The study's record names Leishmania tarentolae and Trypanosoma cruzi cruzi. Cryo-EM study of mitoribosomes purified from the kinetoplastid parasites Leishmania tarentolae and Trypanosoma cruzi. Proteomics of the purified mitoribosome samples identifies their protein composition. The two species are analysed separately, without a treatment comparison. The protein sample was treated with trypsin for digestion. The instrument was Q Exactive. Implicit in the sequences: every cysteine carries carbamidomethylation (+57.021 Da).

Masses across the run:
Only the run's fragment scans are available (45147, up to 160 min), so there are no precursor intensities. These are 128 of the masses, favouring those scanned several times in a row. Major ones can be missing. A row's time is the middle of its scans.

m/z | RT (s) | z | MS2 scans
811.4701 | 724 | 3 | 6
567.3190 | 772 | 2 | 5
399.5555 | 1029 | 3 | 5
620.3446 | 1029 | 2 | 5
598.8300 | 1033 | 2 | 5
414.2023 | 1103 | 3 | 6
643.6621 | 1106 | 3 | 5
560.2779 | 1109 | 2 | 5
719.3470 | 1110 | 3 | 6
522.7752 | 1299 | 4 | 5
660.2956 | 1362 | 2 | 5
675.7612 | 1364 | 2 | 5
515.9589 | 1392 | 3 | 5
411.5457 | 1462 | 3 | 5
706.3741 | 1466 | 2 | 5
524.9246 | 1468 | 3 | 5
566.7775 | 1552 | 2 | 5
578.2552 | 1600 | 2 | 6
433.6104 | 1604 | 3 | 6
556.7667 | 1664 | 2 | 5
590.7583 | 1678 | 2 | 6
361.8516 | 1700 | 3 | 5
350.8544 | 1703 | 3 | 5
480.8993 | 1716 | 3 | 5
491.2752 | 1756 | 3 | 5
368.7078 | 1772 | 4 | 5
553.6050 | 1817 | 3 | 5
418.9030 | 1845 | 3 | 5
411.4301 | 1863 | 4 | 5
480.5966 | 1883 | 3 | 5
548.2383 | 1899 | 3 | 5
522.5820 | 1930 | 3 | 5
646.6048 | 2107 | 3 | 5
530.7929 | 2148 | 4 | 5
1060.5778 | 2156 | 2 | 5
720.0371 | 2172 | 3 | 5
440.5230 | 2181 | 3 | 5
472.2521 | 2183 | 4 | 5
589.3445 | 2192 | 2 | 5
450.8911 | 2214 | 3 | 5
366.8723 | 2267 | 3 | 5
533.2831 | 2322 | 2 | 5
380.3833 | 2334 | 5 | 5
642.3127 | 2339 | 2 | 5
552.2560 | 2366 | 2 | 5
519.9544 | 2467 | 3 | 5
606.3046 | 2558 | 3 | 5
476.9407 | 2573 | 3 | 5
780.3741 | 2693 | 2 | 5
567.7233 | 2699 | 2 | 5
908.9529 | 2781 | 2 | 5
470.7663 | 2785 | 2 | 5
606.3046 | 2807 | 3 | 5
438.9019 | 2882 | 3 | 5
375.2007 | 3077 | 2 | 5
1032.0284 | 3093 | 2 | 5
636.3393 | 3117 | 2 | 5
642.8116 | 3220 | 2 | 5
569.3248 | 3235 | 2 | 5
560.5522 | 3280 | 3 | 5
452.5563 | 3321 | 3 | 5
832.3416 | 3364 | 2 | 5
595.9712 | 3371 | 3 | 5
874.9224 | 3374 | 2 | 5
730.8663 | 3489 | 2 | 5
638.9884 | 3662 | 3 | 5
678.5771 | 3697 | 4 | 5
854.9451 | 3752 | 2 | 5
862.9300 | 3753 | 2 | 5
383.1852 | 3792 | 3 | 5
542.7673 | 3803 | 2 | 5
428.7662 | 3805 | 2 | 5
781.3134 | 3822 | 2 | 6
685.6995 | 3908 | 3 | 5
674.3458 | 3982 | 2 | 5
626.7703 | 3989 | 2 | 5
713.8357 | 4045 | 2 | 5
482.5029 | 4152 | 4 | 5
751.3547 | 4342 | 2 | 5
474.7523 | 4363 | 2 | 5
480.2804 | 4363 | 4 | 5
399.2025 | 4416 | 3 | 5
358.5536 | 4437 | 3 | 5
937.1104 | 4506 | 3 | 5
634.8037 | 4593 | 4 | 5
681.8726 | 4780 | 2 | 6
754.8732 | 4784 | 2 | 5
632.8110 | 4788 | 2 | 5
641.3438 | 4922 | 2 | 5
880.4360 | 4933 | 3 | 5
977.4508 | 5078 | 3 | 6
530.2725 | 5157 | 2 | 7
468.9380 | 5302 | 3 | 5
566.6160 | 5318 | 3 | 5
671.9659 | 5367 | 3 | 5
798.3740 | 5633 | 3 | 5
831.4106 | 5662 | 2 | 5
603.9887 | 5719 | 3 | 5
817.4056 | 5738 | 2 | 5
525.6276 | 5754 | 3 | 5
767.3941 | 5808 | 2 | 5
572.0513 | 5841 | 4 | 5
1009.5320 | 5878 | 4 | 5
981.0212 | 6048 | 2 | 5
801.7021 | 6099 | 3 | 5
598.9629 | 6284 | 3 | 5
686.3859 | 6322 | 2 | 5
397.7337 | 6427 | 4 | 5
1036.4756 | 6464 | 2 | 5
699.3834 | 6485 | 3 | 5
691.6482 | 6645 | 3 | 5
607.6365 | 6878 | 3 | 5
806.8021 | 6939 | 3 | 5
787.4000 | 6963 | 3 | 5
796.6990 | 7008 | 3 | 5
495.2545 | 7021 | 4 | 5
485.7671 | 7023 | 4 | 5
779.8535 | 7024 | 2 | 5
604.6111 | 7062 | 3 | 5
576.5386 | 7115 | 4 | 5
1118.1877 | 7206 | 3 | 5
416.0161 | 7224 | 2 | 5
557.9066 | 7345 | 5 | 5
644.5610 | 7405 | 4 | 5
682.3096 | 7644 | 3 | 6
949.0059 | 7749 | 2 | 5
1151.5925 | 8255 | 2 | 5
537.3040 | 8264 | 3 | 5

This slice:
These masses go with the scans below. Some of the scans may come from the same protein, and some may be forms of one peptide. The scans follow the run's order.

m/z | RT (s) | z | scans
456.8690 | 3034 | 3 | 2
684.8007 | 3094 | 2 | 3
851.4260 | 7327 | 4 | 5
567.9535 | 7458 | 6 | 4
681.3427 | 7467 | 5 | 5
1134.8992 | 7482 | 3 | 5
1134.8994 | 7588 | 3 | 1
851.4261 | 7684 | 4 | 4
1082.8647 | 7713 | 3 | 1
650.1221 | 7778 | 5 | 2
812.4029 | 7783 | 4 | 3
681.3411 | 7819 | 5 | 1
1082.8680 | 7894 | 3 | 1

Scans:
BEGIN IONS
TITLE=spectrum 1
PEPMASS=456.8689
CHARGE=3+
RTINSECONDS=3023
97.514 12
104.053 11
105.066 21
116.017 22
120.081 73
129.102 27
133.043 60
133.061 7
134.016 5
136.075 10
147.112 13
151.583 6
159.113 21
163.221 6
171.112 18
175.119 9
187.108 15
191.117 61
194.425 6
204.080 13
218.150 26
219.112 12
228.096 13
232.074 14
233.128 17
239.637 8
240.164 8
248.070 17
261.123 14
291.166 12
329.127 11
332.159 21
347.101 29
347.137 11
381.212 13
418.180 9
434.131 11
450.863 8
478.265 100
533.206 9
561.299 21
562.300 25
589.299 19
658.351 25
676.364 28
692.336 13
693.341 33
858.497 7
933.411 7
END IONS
Ranked matches:
1. VSCADCPTPYAK, 99%
Assignments: 129.102 is y1-H2O | 133.043 is Imm-C(cam) | 136.075 is Imm-Y | 147.112 is y1 | 159.113 is a2 | 187.108 is b2 | 218.150 is y2 | 239.637 is y4(2+) | 329.127 is b3-H2O | 332.159 is internal-PYA | 347.101 is internal-CAD | 347.137 is b3 | 381.212 is y3 | 418.180 is b4 | 434.131 is internal-SCAD | 450.863 is prec-H2O(3+) | 478.265 is y4 | 533.206 is b5 | 561.299 is y5-H2O | 658.351 is y6-H2O | 676.364 is y6 | 933.411 is y8-H2O

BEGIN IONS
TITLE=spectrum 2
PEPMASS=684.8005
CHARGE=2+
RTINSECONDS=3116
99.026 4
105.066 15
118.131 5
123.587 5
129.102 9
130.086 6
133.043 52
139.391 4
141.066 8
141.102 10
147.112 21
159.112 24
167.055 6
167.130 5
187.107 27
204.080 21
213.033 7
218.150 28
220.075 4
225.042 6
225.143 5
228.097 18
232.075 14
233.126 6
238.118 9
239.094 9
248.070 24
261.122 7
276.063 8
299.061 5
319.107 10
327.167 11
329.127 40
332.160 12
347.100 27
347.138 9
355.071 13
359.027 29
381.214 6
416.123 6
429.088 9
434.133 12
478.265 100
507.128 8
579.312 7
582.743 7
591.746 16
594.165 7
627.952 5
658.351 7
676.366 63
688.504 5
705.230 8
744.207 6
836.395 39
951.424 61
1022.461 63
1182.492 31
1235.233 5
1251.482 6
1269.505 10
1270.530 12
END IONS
The same neutral mass as scan 1, at another charge, but 2 min later. Shared peaks include scan 1's b2, b3, y1, y2, y3, y4 and y6.
Ranked matches:
1. VSCADCPTPYAK, 99%
Assignments: 129.102 is y1-H2O | 130.086 is y1-NH3 | 133.043 is Imm-C(cam) | 147.112 is y1 | 159.112 is a2 | 187.107 is b2 | 204.080 is internal-CA-CO | 218.150 is y2 | 220.075 is internal-SC-CO | 232.075 is internal-CA | 233.126 is internal-PY-CO | 248.070 is internal-SC | 261.122 is internal-PY | 276.063 is internal-DC | 319.107 is internal-SCA | 329.127 is b3-H2O | 332.160 is internal-PYA | 347.100 is internal-CAD | 347.138 is b3 | 381.214 is y3 | 434.133 is internal-SCAD | 478.265 is y4 | 507.128 is internal-CADC | 579.312 is y5 | 582.743 is y10-H2O(2+) | 591.746 is y10(2+) | 658.351 is y6-H2O | 676.366 is y6 | 836.395 is y7 | 951.424 is y8 | 1022.461 is y9 | 1182.492 is y10

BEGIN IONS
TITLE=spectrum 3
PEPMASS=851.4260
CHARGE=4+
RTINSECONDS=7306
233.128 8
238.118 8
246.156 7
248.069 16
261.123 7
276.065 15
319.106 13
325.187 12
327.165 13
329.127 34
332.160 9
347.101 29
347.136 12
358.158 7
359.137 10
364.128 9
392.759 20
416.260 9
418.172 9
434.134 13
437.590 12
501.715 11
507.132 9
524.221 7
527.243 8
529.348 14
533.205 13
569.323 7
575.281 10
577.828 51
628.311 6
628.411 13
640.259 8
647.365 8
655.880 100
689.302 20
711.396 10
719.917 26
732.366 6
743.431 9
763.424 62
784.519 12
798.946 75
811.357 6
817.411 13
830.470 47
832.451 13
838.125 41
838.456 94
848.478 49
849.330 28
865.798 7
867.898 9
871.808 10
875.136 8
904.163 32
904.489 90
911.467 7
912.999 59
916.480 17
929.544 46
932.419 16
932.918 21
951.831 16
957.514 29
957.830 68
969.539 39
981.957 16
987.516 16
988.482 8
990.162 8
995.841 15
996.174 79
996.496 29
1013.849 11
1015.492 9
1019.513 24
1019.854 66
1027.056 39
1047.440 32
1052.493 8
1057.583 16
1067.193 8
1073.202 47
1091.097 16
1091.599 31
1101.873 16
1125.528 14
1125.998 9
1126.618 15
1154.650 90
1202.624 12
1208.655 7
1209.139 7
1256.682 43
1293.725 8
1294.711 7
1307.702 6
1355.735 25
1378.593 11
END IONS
Against scan 1, the neutral mass is about 2034.09 Da heavier. The peaks in common include scan 1's b3, b4 and b5. Moved by the same mass, divided by the ion's charge: scan 1's y4(2+) to 1256.682 (y23(2+) here).
Ranked matches:
1. VSCADCPTPYAKDLEVASQPQVSDVLAVARR, 99%
Assignments: 233.128 is internal-PY-CO | 248.069 is internal-SC | 261.123 is internal-PY | 276.065 is internal-DC | 319.106 is internal-SCA | 325.187 is internal-PQV | 329.127 is b3-H2O | 332.160 is internal-PYA | 347.101 is internal-CAD | 347.136 is b3 | 358.158 is internal-DLE | 359.137 is internal-CPT | 392.759 is y7(2+) | 418.172 is b4 | 434.134 is internal-SCAD | 437.590 is y12(3+) | 507.132 is internal-CADC | 527.243 is internal-PQVSD | 533.205 is b5 | 575.281 is internal-PYAKD | 647.365 is y12-NH3(2+) | 655.880 is y12(2+) | 711.396 is y13-NH3(2+) | 719.917 is y13(2+) | 763.424 is y14(2+) | 784.519 is y7 | 798.946 is y15(2+) | 838.125 is y23(3+) | 838.456 is y23(3+)+i | 848.478 is y16(2+) | 871.808 is y24(3+) | 904.163 is y25(3+) | 904.489 is y17-NH3(2+) | 912.999 is y17(2+) | 957.514 is y26(3+) | 969.539 is y18(2+) | 995.841 is y27(3+) | 1019.513 is y28(3+) | 1019.854 is y28(3+)+i | 1027.056 is y19(2+) | 1091.097 is y20(2+) | 1091.599 is y20(2+)+i | 1101.873 is y30(3+) | 1126.618 is y21(2+) | 1256.682 is y23(2+) | 1293.725 is y12-NH3 | 1355.735 is y25(2+)

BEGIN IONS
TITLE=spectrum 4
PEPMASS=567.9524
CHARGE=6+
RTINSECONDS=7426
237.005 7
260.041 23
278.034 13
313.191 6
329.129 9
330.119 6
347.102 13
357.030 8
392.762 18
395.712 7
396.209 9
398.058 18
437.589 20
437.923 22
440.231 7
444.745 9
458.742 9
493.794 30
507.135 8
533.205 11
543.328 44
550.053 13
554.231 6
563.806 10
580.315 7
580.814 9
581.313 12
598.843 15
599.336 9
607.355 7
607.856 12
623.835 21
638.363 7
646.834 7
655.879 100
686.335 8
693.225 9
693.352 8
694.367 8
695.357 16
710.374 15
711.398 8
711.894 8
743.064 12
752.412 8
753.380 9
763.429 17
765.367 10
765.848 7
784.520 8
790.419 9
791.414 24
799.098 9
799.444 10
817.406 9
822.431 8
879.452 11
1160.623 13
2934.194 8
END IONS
Same neutral mass as scan 3, at another charge, but 2 min later. Shared peaks include scan 3's b5, y7, y7(2+), y12(2+), y12(3+) and y14(2+).
Ranked matches:
1. VSCADCPTPYAKDLEVASQPQVSDVLAVARR, 90%
Assignments: 329.129 is b3-H2O | 347.102 is internal-CAD | 392.762 is y7(2+) | 437.589 is y12(3+) | 437.923 is y12(3+)+i | 493.794 is y9(2+) | 507.135 is internal-CADC | 533.205 is b5 | 543.328 is y10(2+) | 598.843 is y11-NH3(2+) | 607.355 is y11(2+) | 655.879 is y12(2+) | 693.225 is b6 | 711.398 is y13-NH3(2+) | 711.894 is y13-NH3(2+)+i | 763.429 is y14(2+) | 784.520 is y7

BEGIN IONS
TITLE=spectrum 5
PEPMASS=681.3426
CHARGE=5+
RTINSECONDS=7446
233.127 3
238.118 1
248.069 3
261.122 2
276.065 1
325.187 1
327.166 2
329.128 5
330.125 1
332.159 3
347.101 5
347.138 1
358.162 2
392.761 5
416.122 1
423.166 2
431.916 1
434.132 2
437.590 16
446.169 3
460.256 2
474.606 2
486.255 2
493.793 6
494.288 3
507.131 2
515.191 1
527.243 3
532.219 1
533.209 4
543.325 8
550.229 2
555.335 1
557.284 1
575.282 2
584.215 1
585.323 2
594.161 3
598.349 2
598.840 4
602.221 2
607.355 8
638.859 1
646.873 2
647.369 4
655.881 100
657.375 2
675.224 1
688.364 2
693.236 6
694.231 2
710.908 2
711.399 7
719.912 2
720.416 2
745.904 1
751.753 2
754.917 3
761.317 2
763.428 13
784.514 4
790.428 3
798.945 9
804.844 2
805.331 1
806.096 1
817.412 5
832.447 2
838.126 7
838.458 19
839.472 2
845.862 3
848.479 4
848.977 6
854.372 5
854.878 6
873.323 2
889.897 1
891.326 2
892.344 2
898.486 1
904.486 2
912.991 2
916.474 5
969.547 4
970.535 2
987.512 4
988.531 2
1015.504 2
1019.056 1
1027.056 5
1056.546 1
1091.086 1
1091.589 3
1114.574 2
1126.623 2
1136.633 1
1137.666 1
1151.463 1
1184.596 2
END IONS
Same neutral mass as scan 3, in a different charge state, but 2 min later. Recurring here: that scan's y14(2+), y15(2+), y16(2+), y17(2+), y18(2+), y19(2+), y21(2+) and y23(3+).
Ranked matches:
1. VSCADCPTPYAKDLEVASQPQVSDVLAVARR, 99%
Assignments: 233.127 is internal-PY-CO | 248.069 is internal-SC | 261.122 is internal-PY | 276.065 is internal-DC | 325.187 is internal-PQV | 329.128 is b3-H2O | 332.159 is internal-PYA | 347.101 is internal-CAD | 347.138 is b3 | 358.162 is internal-DLE | 392.761 is y7(2+) | 434.132 is internal-SCAD | 437.590 is y12(3+) | 460.256 is internal-PYAK | 486.255 is internal-KDLE | 493.793 is y9(2+) | 507.131 is internal-CADC | 515.191 is b5-H2O | 527.243 is internal-PQVSD | 533.209 is b5 | 543.325 is y10(2+) | 555.335 is y5-NH3 | 575.282 is internal-PYAKD | 598.349 is y11-H2O(2+) | 598.840 is y11-NH3(2+) | 607.355 is y11(2+) | 646.873 is y12-H2O(2+) | 647.369 is y12-NH3(2+) | 655.881 is y12(2+) | 675.224 is b6-H2O | 688.364 is internal-PYAKDL | 693.236 is b6 | 710.908 is y13-H2O(2+) | 711.399 is y13-NH3(2+) | 719.912 is y13(2+) | 720.416 is y13(2+)+i | 754.917 is y14-NH3(2+) | 763.428 is y14(2+) | 784.514 is y7 | 790.428 is y15-NH3(2+) | 798.945 is y15(2+) | 838.126 is y23(3+) | 838.458 is y23(3+)+i | 839.472 is y16-H2O(2+) | 845.862 is b15-NH3(2+) | 848.479 is y16(2+) | 848.977 is y16(2+)+i | 854.372 is b15(2+) | 854.878 is b15(2+)+i | 873.323 is b8-H2O | 891.326 is b8 | 904.486 is y17-NH3(2+) | 912.991 is y17(2+) | 969.547 is y18(2+) | 1027.056 is y19(2+) | 1126.623 is y21(2+) | 1151.463 is b10

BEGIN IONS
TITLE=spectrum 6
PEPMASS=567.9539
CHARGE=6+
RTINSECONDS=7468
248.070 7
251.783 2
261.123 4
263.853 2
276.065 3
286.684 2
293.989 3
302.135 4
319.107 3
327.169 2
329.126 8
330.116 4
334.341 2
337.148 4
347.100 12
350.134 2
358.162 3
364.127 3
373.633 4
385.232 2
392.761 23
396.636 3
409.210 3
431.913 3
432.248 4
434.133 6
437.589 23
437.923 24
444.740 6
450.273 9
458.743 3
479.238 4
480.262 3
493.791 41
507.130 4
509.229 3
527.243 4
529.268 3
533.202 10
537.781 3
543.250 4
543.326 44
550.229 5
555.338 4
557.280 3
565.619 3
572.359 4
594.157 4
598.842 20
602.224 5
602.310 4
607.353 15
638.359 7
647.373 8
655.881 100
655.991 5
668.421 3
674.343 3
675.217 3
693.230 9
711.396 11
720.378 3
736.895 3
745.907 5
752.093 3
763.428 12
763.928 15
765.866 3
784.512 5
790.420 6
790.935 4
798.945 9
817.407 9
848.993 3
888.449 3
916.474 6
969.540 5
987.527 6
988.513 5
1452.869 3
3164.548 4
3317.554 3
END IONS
Same neutral mass as scan 5, at another charge and at about the same time. Shared peaks include scan 5's y9(2+), y10(2+), y11(2+), y12(2+), y12(3+), y14(2+), y15(2+) and y18(2+).
Ranked matches:
1. VSCADCPTPYAKDLEVASQPQVSDVLAVARR, 90%
Assignments: 248.070 is internal-SC | 261.123 is internal-PY | 276.065 is internal-DC | 286.684 is y5(2+) | 302.135 is internal-VSD | 319.107 is internal-SCA | 329.126 is b3-H2O | 347.100 is internal-CAD | 358.162 is internal-DLE | 385.232 is y3-NH3 | 392.761 is y7(2+) | 434.133 is internal-SCAD | 437.589 is y12(3+) | 437.923 is y12(3+)+i | 450.273 is y8(2+) | 493.791 is y9(2+) | 507.130 is internal-CADC | 527.243 is internal-PQVSD | 533.202 is b5 | 543.326 is y10(2+) | 555.338 is y5-NH3 | 572.359 is y5 | 598.842 is y11-NH3(2+) | 607.353 is y11(2+) | 647.373 is y12-NH3(2+) | 655.881 is y12(2+) | 668.421 is y6-NH3 | 675.217 is b6-H2O | 693.230 is b6 | 711.396 is y13-NH3(2+) | 763.428 is y14(2+) | 763.928 is y14(2+)+i | 784.512 is y7 | 790.420 is y15-NH3(2+) | 798.945 is y15(2+) | 969.540 is y18(2+)

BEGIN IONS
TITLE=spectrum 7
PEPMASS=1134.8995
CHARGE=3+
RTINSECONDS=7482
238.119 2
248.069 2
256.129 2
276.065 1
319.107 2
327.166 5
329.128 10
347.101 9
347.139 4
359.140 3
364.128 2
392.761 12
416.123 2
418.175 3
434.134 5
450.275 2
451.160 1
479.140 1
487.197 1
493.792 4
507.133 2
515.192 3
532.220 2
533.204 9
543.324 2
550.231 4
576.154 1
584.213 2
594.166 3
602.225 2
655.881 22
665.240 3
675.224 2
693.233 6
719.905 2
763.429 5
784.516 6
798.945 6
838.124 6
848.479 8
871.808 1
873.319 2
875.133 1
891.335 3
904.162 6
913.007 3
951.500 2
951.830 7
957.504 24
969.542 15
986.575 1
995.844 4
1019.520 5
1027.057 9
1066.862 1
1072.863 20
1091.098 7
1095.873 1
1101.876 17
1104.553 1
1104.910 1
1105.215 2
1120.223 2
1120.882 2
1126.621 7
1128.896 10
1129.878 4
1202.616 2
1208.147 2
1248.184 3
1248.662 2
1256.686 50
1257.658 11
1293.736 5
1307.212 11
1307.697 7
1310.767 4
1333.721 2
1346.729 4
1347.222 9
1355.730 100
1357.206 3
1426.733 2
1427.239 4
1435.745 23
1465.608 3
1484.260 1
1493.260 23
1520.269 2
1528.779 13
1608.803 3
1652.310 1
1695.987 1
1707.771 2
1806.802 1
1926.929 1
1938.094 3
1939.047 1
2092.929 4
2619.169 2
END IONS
Same neutral mass as scan 5, in a different charge state. Recurring here: scan 5's y13(2+), y14(2+), y15(2+), y16(2+), y17(2+), y18(2+), y19(2+) and y21(2+).
Ranked matches:
1. VSCADCPTPYAKDLEVASQPQVSDVLAVARR, 99%
Assignments: 248.069 is internal-SC | 276.065 is internal-DC | 319.107 is internal-SCA | 329.128 is b3-H2O | 347.101 is internal-CAD | 347.139 is b3 | 359.140 is internal-CPT | 392.761 is y7(2+) | 418.175 is b4 | 434.134 is internal-SCAD | 450.275 is y8(2+) | 493.792 is y9(2+) | 507.133 is internal-CADC | 515.192 is b5-H2O | 533.204 is b5 | 543.324 is y10(2+) | 655.881 is y12(2+) | 665.240 is a6 | 675.224 is b6-H2O | 693.233 is b6 | 719.905 is y13(2+) | 763.429 is y14(2+) | 784.516 is y7 | 798.945 is y15(2+) | 848.479 is y16(2+) | 873.319 is b8-H2O | 891.335 is b8 | 913.007 is y17(2+) | 969.542 is y18(2+) | 986.575 is y9 | 1019.520 is y28(3+) | 1027.057 is y19(2+) | 1072.863 is y29(3+) | 1091.098 is y20(2+) | 1101.876 is y30(3+) | 1126.621 is y21(2+) | 1128.896 is prec-H2O(3+) | 1208.147 is y22(2+) | 1256.686 is y23(2+) | 1293.736 is y12-NH3 | 1307.212 is y24(2+) | 1346.729 is y25-H2O(2+) | 1347.222 is y25-NH3(2+) | 1355.730 is y25(2+) | 1426.733 is y26-H2O(2+) | 1427.239 is y26-NH3(2+) | 1435.745 is y26(2+) | 1465.608 is b13 | 1484.260 is y27-H2O(2+) | 1493.260 is y27(2+) | 1520.269 is y28-NH3(2+) | 1528.779 is y28(2+) | 1608.803 is y29(2+) | 1652.310 is y30(2+) | 1806.802 is b16 | 1938.094 is y18 | 2092.929 is b19 | 2619.169 is b24

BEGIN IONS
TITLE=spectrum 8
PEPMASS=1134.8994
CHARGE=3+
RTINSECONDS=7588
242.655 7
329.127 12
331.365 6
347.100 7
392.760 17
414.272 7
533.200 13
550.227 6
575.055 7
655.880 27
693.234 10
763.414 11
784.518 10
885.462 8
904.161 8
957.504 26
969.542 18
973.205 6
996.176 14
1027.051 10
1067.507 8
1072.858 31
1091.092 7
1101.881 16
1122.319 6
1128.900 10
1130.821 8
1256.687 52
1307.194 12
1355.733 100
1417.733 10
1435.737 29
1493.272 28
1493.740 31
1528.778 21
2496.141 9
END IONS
The same neutral mass as scan 5, in a different charge state, but 2 min later. The peaks in common include that scan's b5, b6, y7, y7(2+), y12(2+), y14(2+), y18(2+) and y19(2+).
Ranked matches:
1. VSCADCPTPYAKDLEVASQPQVSDVLAVARR, 90%
Assignments: 242.655 is y4-NH3(2+) | 329.127 is b3-H2O | 347.100 is internal-CAD | 392.760 is y7(2+) | 533.200 is b5 | 655.880 is y12(2+) | 693.234 is b6 | 763.414 is y14(2+) | 784.518 is y7 | 969.542 is y18(2+) | 1027.051 is y19(2+) | 1072.858 is y29(3+) | 1091.092 is y20(2+) | 1128.900 is prec-H2O(3+) | 1256.687 is y23(2+) | 1307.194 is y24(2+) | 1355.733 is y25(2+) | 1435.737 is y26(2+) | 1493.272 is y27(2+) | 1528.778 is y28(2+)

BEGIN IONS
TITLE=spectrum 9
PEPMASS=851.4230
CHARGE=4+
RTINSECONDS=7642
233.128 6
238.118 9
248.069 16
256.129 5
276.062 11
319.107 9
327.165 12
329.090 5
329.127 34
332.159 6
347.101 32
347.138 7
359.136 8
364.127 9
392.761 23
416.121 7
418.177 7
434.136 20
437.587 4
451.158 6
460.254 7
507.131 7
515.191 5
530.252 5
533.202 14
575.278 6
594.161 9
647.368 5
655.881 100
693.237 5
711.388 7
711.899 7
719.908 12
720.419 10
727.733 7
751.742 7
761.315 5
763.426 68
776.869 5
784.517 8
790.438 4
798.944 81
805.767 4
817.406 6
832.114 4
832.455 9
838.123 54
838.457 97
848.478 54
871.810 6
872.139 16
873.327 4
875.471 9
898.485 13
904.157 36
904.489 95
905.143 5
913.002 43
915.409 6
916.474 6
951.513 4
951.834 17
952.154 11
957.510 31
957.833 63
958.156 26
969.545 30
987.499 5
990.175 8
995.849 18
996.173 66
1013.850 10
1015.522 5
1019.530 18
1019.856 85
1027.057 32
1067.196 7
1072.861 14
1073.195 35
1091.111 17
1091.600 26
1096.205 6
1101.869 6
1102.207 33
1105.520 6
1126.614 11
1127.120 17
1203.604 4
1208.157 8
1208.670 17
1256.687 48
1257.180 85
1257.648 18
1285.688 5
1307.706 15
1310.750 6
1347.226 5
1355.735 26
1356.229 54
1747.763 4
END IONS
The same neutral mass as scan 4, in a different charge state, but 4 min later. Shared peaks include that scan's b5, b6, y7, y7(2+), y12(2+), y12(3+) and y14(2+).
Ranked matches:
1. VSCADCPTPYAKDLEVASQPQVSDVLAVARR, 99%
Assignments: 248.069 is internal-SC | 319.107 is internal-SCA | 329.127 is b3-H2O | 332.159 is internal-PYA | 347.101 is internal-CAD | 347.138 is b3 | 359.136 is internal-CPT | 392.761 is y7(2+) | 418.177 is b4 | 434.136 is internal-SCAD | 437.587 is y12(3+) | 460.254 is internal-PYAK | 507.131 is internal-CADC | 515.191 is b5-H2O | 533.202 is b5 | 647.368 is y12-NH3(2+) | 655.881 is y12(2+) | 693.237 is b6 | 711.388 is y13-NH3(2+) | 719.908 is y13(2+) | 727.733 is y20(3+) | 763.426 is y14(2+) | 784.517 is y7 | 790.438 is y15-NH3(2+) | 798.944 is y15(2+) | 805.767 is y22(3+) | 838.123 is y23(3+) | 838.457 is y23(3+)+i | 848.478 is y16(2+) | 871.810 is y24(3+) | 872.139 is y24(3+)+i | 873.327 is b8-H2O | 904.157 is y25(3+) | 904.489 is y17-NH3(2+) | 913.002 is y17(2+) | 957.510 is y26(3+) | 969.545 is y18(2+) | 995.849 is y27(3+) | 1019.530 is y28(3+) | 1027.057 is y19(2+) | 1072.861 is y29(3+) | 1073.195 is y29(3+)+i | 1091.111 is y20(2+) | 1101.869 is y30(3+) | 1126.614 is y21(2+) | 1127.120 is y21(2+)+i | 1208.157 is y22(2+) | 1256.687 is y23(2+) | 1257.180 is y23(2+)+i | 1310.750 is y12 | 1347.226 is y25-NH3(2+) | 1355.735 is y25(2+) | 1356.229 is y25(2+)+i

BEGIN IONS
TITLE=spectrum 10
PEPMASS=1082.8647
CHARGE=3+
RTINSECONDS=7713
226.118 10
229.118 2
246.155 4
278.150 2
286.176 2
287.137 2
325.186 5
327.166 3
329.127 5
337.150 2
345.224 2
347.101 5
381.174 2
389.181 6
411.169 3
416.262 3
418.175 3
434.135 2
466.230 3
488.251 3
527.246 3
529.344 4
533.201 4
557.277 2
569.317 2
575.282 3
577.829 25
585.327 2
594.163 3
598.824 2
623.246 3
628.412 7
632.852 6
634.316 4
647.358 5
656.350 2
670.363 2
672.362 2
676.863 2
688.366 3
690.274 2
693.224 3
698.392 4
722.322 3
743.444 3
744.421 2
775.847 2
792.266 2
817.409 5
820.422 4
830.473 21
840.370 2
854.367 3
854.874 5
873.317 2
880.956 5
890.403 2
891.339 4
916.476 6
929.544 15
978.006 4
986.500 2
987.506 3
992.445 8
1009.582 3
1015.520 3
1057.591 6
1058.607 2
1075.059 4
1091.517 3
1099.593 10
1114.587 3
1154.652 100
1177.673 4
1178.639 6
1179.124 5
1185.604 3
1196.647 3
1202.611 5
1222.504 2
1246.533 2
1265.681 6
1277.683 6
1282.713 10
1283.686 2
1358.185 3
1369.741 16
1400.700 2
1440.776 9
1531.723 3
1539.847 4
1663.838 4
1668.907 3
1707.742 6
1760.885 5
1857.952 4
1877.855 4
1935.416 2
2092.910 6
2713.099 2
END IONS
Against scan 9, the neutral mass is about 156.09 Da lighter. Recurring here: that scan's b4, b5 and b6. Shifted by that mass, divided by the ion's charge: scan 9's y7 to 628.412 (y6 here), y12 to 1154.652 (y11 here), y12(2+) to 577.829 (y11(2+) here), y23(2+) to 1178.639 (y22(2+) here), y25(2+) to 1277.683 (y24(2+) here).
Ranked matches:
1. VSCADCPTPYAKDLEVASQPQVSDVLAVAR, 99%
Assignments: 226.118 is internal-QP | 229.118 is internal-DL | 246.155 is y2 | 287.137 is internal-ASQ | 325.186 is internal-PQV | 329.127 is b3-H2O | 345.224 is y3 | 347.101 is internal-CAD | 416.262 is y4 | 418.175 is b4 | 434.135 is internal-SCAD | 527.246 is internal-PQVSD | 529.344 is y5 | 533.201 is b5 | 569.317 is y11-NH3(2+) | 575.282 is internal-PYAKD | 577.829 is y11(2+) | 628.412 is y6 | 632.852 is y12-H2O(2+) | 676.863 is y13-NH3(2+) | 688.366 is internal-PYAKDL | 693.224 is b6 | 743.444 is y7 | 830.473 is y8 | 854.367 is b15(2+) | 854.874 is b15(2+)+i | 873.317 is b8-H2O | 891.339 is b8 | 929.544 is y9 | 1057.591 is y10 | 1154.652 is y11 | 1178.639 is y22(2+) | 1222.504 is b11 | 1265.681 is y12-NH3 | 1277.683 is y24(2+) | 1282.713 is y12 | 1369.741 is y13 | 1440.776 is y14 | 1539.847 is y15 | 1668.907 is y16 | 1707.742 is b15 | 1877.855 is b17 | 2092.910 is b19

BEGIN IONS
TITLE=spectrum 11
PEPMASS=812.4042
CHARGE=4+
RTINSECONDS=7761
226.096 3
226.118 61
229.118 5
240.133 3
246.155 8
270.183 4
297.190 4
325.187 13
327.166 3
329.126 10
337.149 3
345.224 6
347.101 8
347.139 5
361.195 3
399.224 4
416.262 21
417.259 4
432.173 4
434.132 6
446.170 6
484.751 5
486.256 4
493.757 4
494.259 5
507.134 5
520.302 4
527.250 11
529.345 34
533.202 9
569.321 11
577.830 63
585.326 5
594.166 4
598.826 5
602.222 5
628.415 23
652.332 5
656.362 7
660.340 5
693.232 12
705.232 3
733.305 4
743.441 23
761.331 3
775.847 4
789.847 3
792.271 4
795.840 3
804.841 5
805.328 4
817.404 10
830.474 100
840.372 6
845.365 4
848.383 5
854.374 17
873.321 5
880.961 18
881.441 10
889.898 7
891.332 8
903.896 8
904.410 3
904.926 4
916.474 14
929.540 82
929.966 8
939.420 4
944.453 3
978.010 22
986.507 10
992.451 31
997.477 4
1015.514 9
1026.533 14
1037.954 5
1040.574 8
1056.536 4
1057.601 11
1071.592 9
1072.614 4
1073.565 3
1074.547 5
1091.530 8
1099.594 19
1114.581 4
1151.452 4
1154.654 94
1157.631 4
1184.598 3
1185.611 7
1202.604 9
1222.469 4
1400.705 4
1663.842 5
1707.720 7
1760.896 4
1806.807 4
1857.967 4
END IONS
Same neutral mass as scan 10, in a different charge state. Shared peaks include that scan's y5, y6, y7, y8, y9, y10, y11 and y11(2+).
Ranked matches:
1. VSCADCPTPYAKDLEVASQPQVSDVLAVAR, 99%
Assignments: 226.118 is internal-QP | 229.118 is internal-DL | 246.155 is y2 | 325.187 is internal-PQV | 329.126 is b3-H2O | 345.224 is y3 | 347.101 is internal-CAD | 347.139 is b3 | 416.262 is y4 | 434.132 is internal-SCAD | 486.256 is internal-KDLE | 507.134 is internal-CADC | 520.302 is y10-H2O(2+) | 527.250 is internal-PQVSD | 529.345 is y5 | 533.202 is b5 | 569.321 is y11-NH3(2+) | 577.830 is y11(2+) | 628.415 is y6 | 693.232 is b6 | 733.305 is b13(2+) | 743.441 is y7 | 789.847 is b14(2+) | 830.474 is y8 | 845.365 is b15-H2O(2+) | 854.374 is b15(2+) | 873.321 is b8-H2O | 891.332 is b8 | 903.896 is b16(2+) | 929.540 is y9 | 939.420 is b17(2+) | 1037.954 is b19-H2O(2+) | 1040.574 is y10-NH3 | 1057.601 is y10 | 1151.452 is b10 | 1154.654 is y11 | 1707.720 is b15 | 1806.807 is b16
Probably mixed in: AVVELCASRIPPPPPPVFTKVPEEAYMPR, charge 4, m/z 812.68; its peaks: 270.183 is b3 | 399.224 is b4 | 986.507 is b9 | 992.451 is y8 | 1099.594 is b10 | 1663.842 is y14 | 1760.896 is y15 | 1857.967 is y16

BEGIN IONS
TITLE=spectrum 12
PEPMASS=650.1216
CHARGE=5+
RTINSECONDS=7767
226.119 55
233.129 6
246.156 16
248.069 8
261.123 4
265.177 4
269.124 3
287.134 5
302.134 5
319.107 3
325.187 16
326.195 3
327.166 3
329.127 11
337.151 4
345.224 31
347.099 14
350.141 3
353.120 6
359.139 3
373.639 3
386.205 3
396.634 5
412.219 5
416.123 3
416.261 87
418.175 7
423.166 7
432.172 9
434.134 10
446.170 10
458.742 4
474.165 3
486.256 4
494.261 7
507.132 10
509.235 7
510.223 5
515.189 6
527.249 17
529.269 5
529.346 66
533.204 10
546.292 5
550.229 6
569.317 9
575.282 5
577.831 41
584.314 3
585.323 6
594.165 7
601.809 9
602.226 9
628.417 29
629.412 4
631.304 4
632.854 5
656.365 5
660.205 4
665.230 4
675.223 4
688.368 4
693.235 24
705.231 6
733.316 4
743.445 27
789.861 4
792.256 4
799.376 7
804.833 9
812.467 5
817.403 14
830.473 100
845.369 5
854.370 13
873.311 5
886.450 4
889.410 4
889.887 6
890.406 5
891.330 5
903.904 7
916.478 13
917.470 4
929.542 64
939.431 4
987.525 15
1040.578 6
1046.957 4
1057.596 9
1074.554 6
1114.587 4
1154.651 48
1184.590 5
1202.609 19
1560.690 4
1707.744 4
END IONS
The same neutral mass as scan 10, at another charge. Recurring here: that scan's y5, y6, y7, y8, y9, y10, y11 and y11(2+).
Ranked matches:
1. VSCADCPTPYAKDLEVASQPQVSDVLAVAR, 99%
Assignments: 226.119 is internal-QP | 233.129 is internal-PY-CO | 246.156 is y2 | 248.069 is internal-SC | 261.123 is internal-PY | 265.177 is y5(2+) | 269.124 is internal-ASQ-H2O | 287.134 is internal-ASQ | 302.134 is internal-VSD | 319.107 is internal-SCA | 325.187 is internal-PQV | 329.127 is b3-H2O | 345.224 is y3 | 359.139 is internal-CPT | 386.205 is internal-VASQ | 412.219 is internal-PQVS | 416.261 is y4 | 418.175 is b4 | 434.134 is internal-SCAD | 474.165 is internal-DCPT | 486.256 is internal-KDLE | 507.132 is internal-CADC | 515.189 is b5-H2O | 527.249 is internal-PQVSD | 529.346 is y5 | 533.204 is b5 | 569.317 is y11-NH3(2+) | 575.282 is internal-PYAKD | 577.831 is y11(2+) | 628.417 is y6 | 632.854 is y12-H2O(2+) | 675.223 is b6-H2O | 688.368 is internal-PYAKDL | 693.235 is b6 | 733.316 is b13(2+) | 743.445 is y7 | 789.861 is b14(2+) | 812.467 is y8-H2O | 830.473 is y8 | 845.369 is b15-H2O(2+) | 854.370 is b15(2+) | 873.311 is b8-H2O | 891.330 is b8 | 903.904 is b16(2+) | 929.542 is y9 | 939.431 is b17(2+) | 1040.578 is y10-NH3 | 1046.957 is b19(2+) | 1057.596 is y10 | 1154.651 is y11 | 1560.690 is b14-H2O | 1707.744 is b15

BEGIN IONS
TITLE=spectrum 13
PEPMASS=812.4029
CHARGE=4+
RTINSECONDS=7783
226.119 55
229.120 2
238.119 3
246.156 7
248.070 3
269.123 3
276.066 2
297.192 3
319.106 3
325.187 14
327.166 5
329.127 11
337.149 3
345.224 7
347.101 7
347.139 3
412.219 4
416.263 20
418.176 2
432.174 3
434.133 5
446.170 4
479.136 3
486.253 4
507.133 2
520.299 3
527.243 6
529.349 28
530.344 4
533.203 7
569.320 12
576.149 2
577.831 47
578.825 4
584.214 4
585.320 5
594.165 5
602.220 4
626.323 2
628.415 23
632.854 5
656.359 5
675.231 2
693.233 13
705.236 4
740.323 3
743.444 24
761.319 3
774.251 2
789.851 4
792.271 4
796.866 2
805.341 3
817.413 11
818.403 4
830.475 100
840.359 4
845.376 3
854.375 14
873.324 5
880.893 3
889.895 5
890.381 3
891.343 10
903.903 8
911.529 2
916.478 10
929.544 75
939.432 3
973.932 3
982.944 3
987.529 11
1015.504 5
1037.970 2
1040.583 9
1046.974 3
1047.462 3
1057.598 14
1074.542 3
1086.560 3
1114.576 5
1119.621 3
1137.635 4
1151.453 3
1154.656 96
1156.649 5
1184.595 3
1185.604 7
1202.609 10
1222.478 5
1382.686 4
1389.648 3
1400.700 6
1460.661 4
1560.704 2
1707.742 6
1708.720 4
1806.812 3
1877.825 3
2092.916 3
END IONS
The same precursor as scan 11 and at about the same time. Shared peaks include scan 11's y5, y6, y7, y8, y9, y10, y11 and y11(2+).
Ranked matches:
1. VSCADCPTPYAKDLEVASQPQVSDVLAVAR, 99%
Assignments: 226.119 is internal-QP | 229.120 is internal-DL | 246.156 is y2 | 248.070 is internal-SC | 276.066 is internal-DC | 319.106 is internal-SCA | 325.187 is internal-PQV | 329.127 is b3-H2O | 345.224 is y3 | 347.101 is internal-CAD | 347.139 is b3 | 412.219 is internal-PQVS | 416.263 is y4 | 418.176 is b4 | 434.133 is internal-SCAD | 486.253 is internal-KDLE | 507.133 is internal-CADC | 520.299 is y10-H2O(2+) | 529.349 is y5 | 533.203 is b5 | 569.320 is y11-NH3(2+) | 577.831 is y11(2+) | 628.415 is y6 | 632.854 is y12-H2O(2+) | 675.231 is b6-H2O | 693.233 is b6 | 743.444 is y7 | 789.851 is b14(2+) | 830.475 is y8 | 845.376 is b15-H2O(2+) | 854.375 is b15(2+) | 873.324 is b8-H2O | 891.343 is b8 | 903.903 is b16(2+) | 911.529 is y9-H2O | 929.544 is y9 | 939.432 is b17(2+) | 973.932 is b18-H2O(2+) | 982.944 is b18(2+) | 1037.970 is b19-H2O(2+) | 1040.583 is y10-NH3 | 1046.974 is b19(2+) | 1057.598 is y10 | 1137.635 is y11-NH3 | 1151.453 is b10 | 1154.656 is y11 | 1222.478 is b11 | 1560.704 is b14-H2O | 1707.742 is b15 | 1806.812 is b16 | 1877.825 is b17 | 2092.916 is b19

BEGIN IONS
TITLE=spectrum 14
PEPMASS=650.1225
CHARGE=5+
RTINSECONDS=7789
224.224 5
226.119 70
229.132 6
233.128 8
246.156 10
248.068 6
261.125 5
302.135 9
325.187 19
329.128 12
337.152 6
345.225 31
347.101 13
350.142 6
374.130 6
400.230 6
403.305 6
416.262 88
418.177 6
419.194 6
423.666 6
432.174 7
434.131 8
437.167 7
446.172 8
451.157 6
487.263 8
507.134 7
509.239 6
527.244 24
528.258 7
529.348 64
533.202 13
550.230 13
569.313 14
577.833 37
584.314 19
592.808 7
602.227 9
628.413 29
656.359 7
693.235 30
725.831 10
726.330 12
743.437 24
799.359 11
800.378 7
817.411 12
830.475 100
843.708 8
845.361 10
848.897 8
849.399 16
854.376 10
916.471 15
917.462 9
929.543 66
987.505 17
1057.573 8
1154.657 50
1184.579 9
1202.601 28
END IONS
Same neutral mass as scan 10, at another charge. Recurring here: that scan's y4, y5, y6, y7, y8, y9, y11 and y11(2+).
Ranked matches:
1. VSCADCPTPYAKDLEVASQPQVSDVLAVAR, 90%
Assignments: 226.119 is internal-QP | 229.132 is y2-NH3 | 233.128 is internal-PY-CO | 246.156 is y2 | 248.068 is internal-SC | 261.125 is internal-PY | 302.135 is internal-VSD | 325.187 is internal-PQV | 329.128 is b3-H2O | 345.225 is y3 | 347.101 is internal-CAD | 416.262 is y4 | 418.177 is b4 | 507.134 is internal-CADC | 527.244 is internal-PQVSD | 529.348 is y5 | 533.202 is b5 | 569.313 is y11-NH3(2+) | 577.833 is y11(2+) | 628.413 is y6 | 693.235 is b6 | 743.437 is y7 | 830.475 is y8 | 845.361 is b15-H2O(2+) | 854.376 is b15(2+) | 929.543 is y9 | 1154.657 is y11

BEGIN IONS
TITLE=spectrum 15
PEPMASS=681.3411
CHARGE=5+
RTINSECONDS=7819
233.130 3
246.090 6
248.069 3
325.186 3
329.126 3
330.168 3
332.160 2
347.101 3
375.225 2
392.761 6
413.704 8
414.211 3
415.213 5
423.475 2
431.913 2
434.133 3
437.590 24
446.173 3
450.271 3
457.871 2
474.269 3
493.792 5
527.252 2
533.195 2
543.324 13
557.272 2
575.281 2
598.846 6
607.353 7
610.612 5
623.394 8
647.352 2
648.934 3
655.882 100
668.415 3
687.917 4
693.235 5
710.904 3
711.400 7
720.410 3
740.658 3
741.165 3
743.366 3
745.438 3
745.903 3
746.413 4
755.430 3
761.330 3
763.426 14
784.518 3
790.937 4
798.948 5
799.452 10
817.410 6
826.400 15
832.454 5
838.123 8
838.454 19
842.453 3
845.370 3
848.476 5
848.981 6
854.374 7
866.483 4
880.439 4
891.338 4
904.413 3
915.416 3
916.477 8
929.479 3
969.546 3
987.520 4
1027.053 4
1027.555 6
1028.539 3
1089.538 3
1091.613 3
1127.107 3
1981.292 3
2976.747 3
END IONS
Same neutral mass as scan 4, in a different charge state, but 7 min later. Shared peaks include scan 4's y7, y7(2+), y9(2+), y10(2+), y11(2+), y12(2+), y12(3+) and y14(2+).
Ranked matches:
1. VSCADCPTPYAKDLEVASQPQVSDVLAVARR, 90%
Assignments: 248.069 is internal-SC | 325.186 is internal-PQV | 329.126 is b3-H2O | 332.160 is internal-PYA | 347.101 is internal-CAD | 392.761 is y7(2+) | 434.133 is internal-SCAD | 437.590 is y12(3+) | 450.271 is y8(2+) | 493.792 is y9(2+) | 533.195 is b5 | 543.324 is y10(2+) | 575.281 is internal-PYAKD | 598.846 is y11-NH3(2+) | 607.353 is y11(2+) | 655.882 is y12(2+) | 668.415 is y6-NH3 | 693.235 is b6 | 710.904 is y13-H2O(2+) | 711.400 is y13-NH3(2+) | 763.426 is y14(2+) | 784.518 is y7 | 798.948 is y15(2+) | 838.123 is y23(3+) | 838.454 is y23(3+)+i | 845.370 is b15-H2O(2+) | 848.476 is y16(2+) | 848.981 is y16(2+)+i | 854.374 is b15(2+) | 891.338 is b8 | 969.546 is y18(2+) | 1027.053 is y19(2+) | 1027.555 is y19(2+)+i

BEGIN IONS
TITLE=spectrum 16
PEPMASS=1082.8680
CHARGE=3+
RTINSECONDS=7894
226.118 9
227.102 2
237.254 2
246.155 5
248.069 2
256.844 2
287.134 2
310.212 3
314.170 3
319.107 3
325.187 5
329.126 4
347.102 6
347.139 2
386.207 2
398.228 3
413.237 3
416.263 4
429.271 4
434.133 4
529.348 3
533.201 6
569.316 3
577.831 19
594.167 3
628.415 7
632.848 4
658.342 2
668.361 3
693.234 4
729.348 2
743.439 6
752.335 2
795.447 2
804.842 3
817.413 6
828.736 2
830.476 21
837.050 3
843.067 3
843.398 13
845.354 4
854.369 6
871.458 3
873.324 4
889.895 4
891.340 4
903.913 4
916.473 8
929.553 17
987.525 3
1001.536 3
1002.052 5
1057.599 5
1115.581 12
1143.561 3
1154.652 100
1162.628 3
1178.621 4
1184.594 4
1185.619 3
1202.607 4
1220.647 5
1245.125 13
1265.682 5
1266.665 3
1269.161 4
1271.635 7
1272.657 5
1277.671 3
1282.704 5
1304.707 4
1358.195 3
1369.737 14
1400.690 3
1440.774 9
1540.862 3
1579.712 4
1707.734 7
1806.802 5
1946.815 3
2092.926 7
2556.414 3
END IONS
The same neutral mass as scan 13, in a different charge state, but 2 min later. The peaks in common include scan 13's y5, y6, y7, y8, y9, y10, y11 and y11(2+).
Ranked matches:
1. VSCADCPTPYAKDLEVASQPQVSDVLAVAR, 99%
Assignments: 226.118 is internal-QP | 246.155 is y2 | 248.069 is internal-SC | 287.134 is internal-ASQ | 319.107 is internal-SCA | 325.187 is internal-PQV | 329.126 is b3-H2O | 347.102 is internal-CAD | 347.139 is b3 | 413.237 is internal-LEVA | 416.263 is y4 | 434.133 is internal-SCAD | 529.348 is y5 | 533.201 is b5 | 569.316 is y11-NH3(2+) | 577.831 is y11(2+) | 628.415 is y6 | 632.848 is y12-H2O(2+) | 693.234 is b6 | 743.439 is y7 | 830.476 is y8 | 845.354 is b15-H2O(2+) | 854.369 is b15(2+) | 873.324 is b8-H2O | 891.340 is b8 | 903.913 is b16(2+) | 929.553 is y9 | 1057.599 is y10 | 1154.652 is y11 | 1178.621 is y22(2+) | 1220.647 is y23-NH3(2+) | 1265.682 is y12-NH3 | 1269.161 is y24-NH3(2+) | 1277.671 is y24(2+) | 1282.704 is y12 | 1369.737 is y13 | 1440.774 is y14 | 1707.734 is b15 | 1806.802 is b16 | 2092.926 is b19

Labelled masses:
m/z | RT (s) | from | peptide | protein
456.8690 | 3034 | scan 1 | VSCADCPTPYAK | Pyruvate dehydrogenase E1 component subunit beta (A0A2V2XA32)
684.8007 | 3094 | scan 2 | VSCADCPTPYAK | Pyruvate dehydrogenase E1 component subunit beta (A0A2V2XA32)
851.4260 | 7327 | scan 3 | VSCADCPTPYAKDLEVASQPQVSDVLAVARR | Pyruvate dehydrogenase E1 component subunit beta (A0A2V2XA32)
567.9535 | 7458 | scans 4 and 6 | VSCADCPTPYAKDLEVASQPQVSDVLAVARR | Pyruvate dehydrogenase E1 component subunit beta (A0A2V2XA32)
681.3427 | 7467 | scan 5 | VSCADCPTPYAKDLEVASQPQVSDVLAVARR | Pyruvate dehydrogenase E1 component subunit beta (A0A2V2XA32)
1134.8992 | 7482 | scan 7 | VSCADCPTPYAKDLEVASQPQVSDVLAVARR | Pyruvate dehydrogenase E1 component subunit beta (A0A2V2XA32)
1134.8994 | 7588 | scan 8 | VSCADCPTPYAKDLEVASQPQVSDVLAVARR | Pyruvate dehydrogenase E1 component subunit beta (A0A2V2XA32)
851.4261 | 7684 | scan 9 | VSCADCPTPYAKDLEVASQPQVSDVLAVARR | Pyruvate dehydrogenase E1 component subunit beta (A0A2V2XA32)
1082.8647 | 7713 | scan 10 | VSCADCPTPYAKDLEVASQPQVSDVLAVAR | Pyruvate dehydrogenase E1 component subunit beta (A0A2V2XA32)
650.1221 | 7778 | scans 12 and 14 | VSCADCPTPYAKDLEVASQPQVSDVLAVAR | Pyruvate dehydrogenase E1 component subunit beta (A0A2V2XA32)
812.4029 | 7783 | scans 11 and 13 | VSCADCPTPYAKDLEVASQPQVSDVLAVAR | Pyruvate dehydrogenase E1 component subunit beta (A0A2V2XA32)
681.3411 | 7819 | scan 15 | VSCADCPTPYAKDLEVASQPQVSDVLAVARR | Pyruvate dehydrogenase E1 component subunit beta (A0A2V2XA32)
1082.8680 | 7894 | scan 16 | VSCADCPTPYAKDLEVASQPQVSDVLAVAR | Pyruvate dehydrogenase E1 component subunit beta (A0A2V2XA32)

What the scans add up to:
- Scans 1, 2, 3, 4, 5, 6, 7, 8, 9, 10, 11, 12, 13, 14, 15 and 16: 3 peptides of Pyruvate dehydrogenase E1 component subunit beta (C3747_20g79, A0A2V2XA32, Trypanosoma cruzi). These scans cover residues 314-344 of its 347 residues.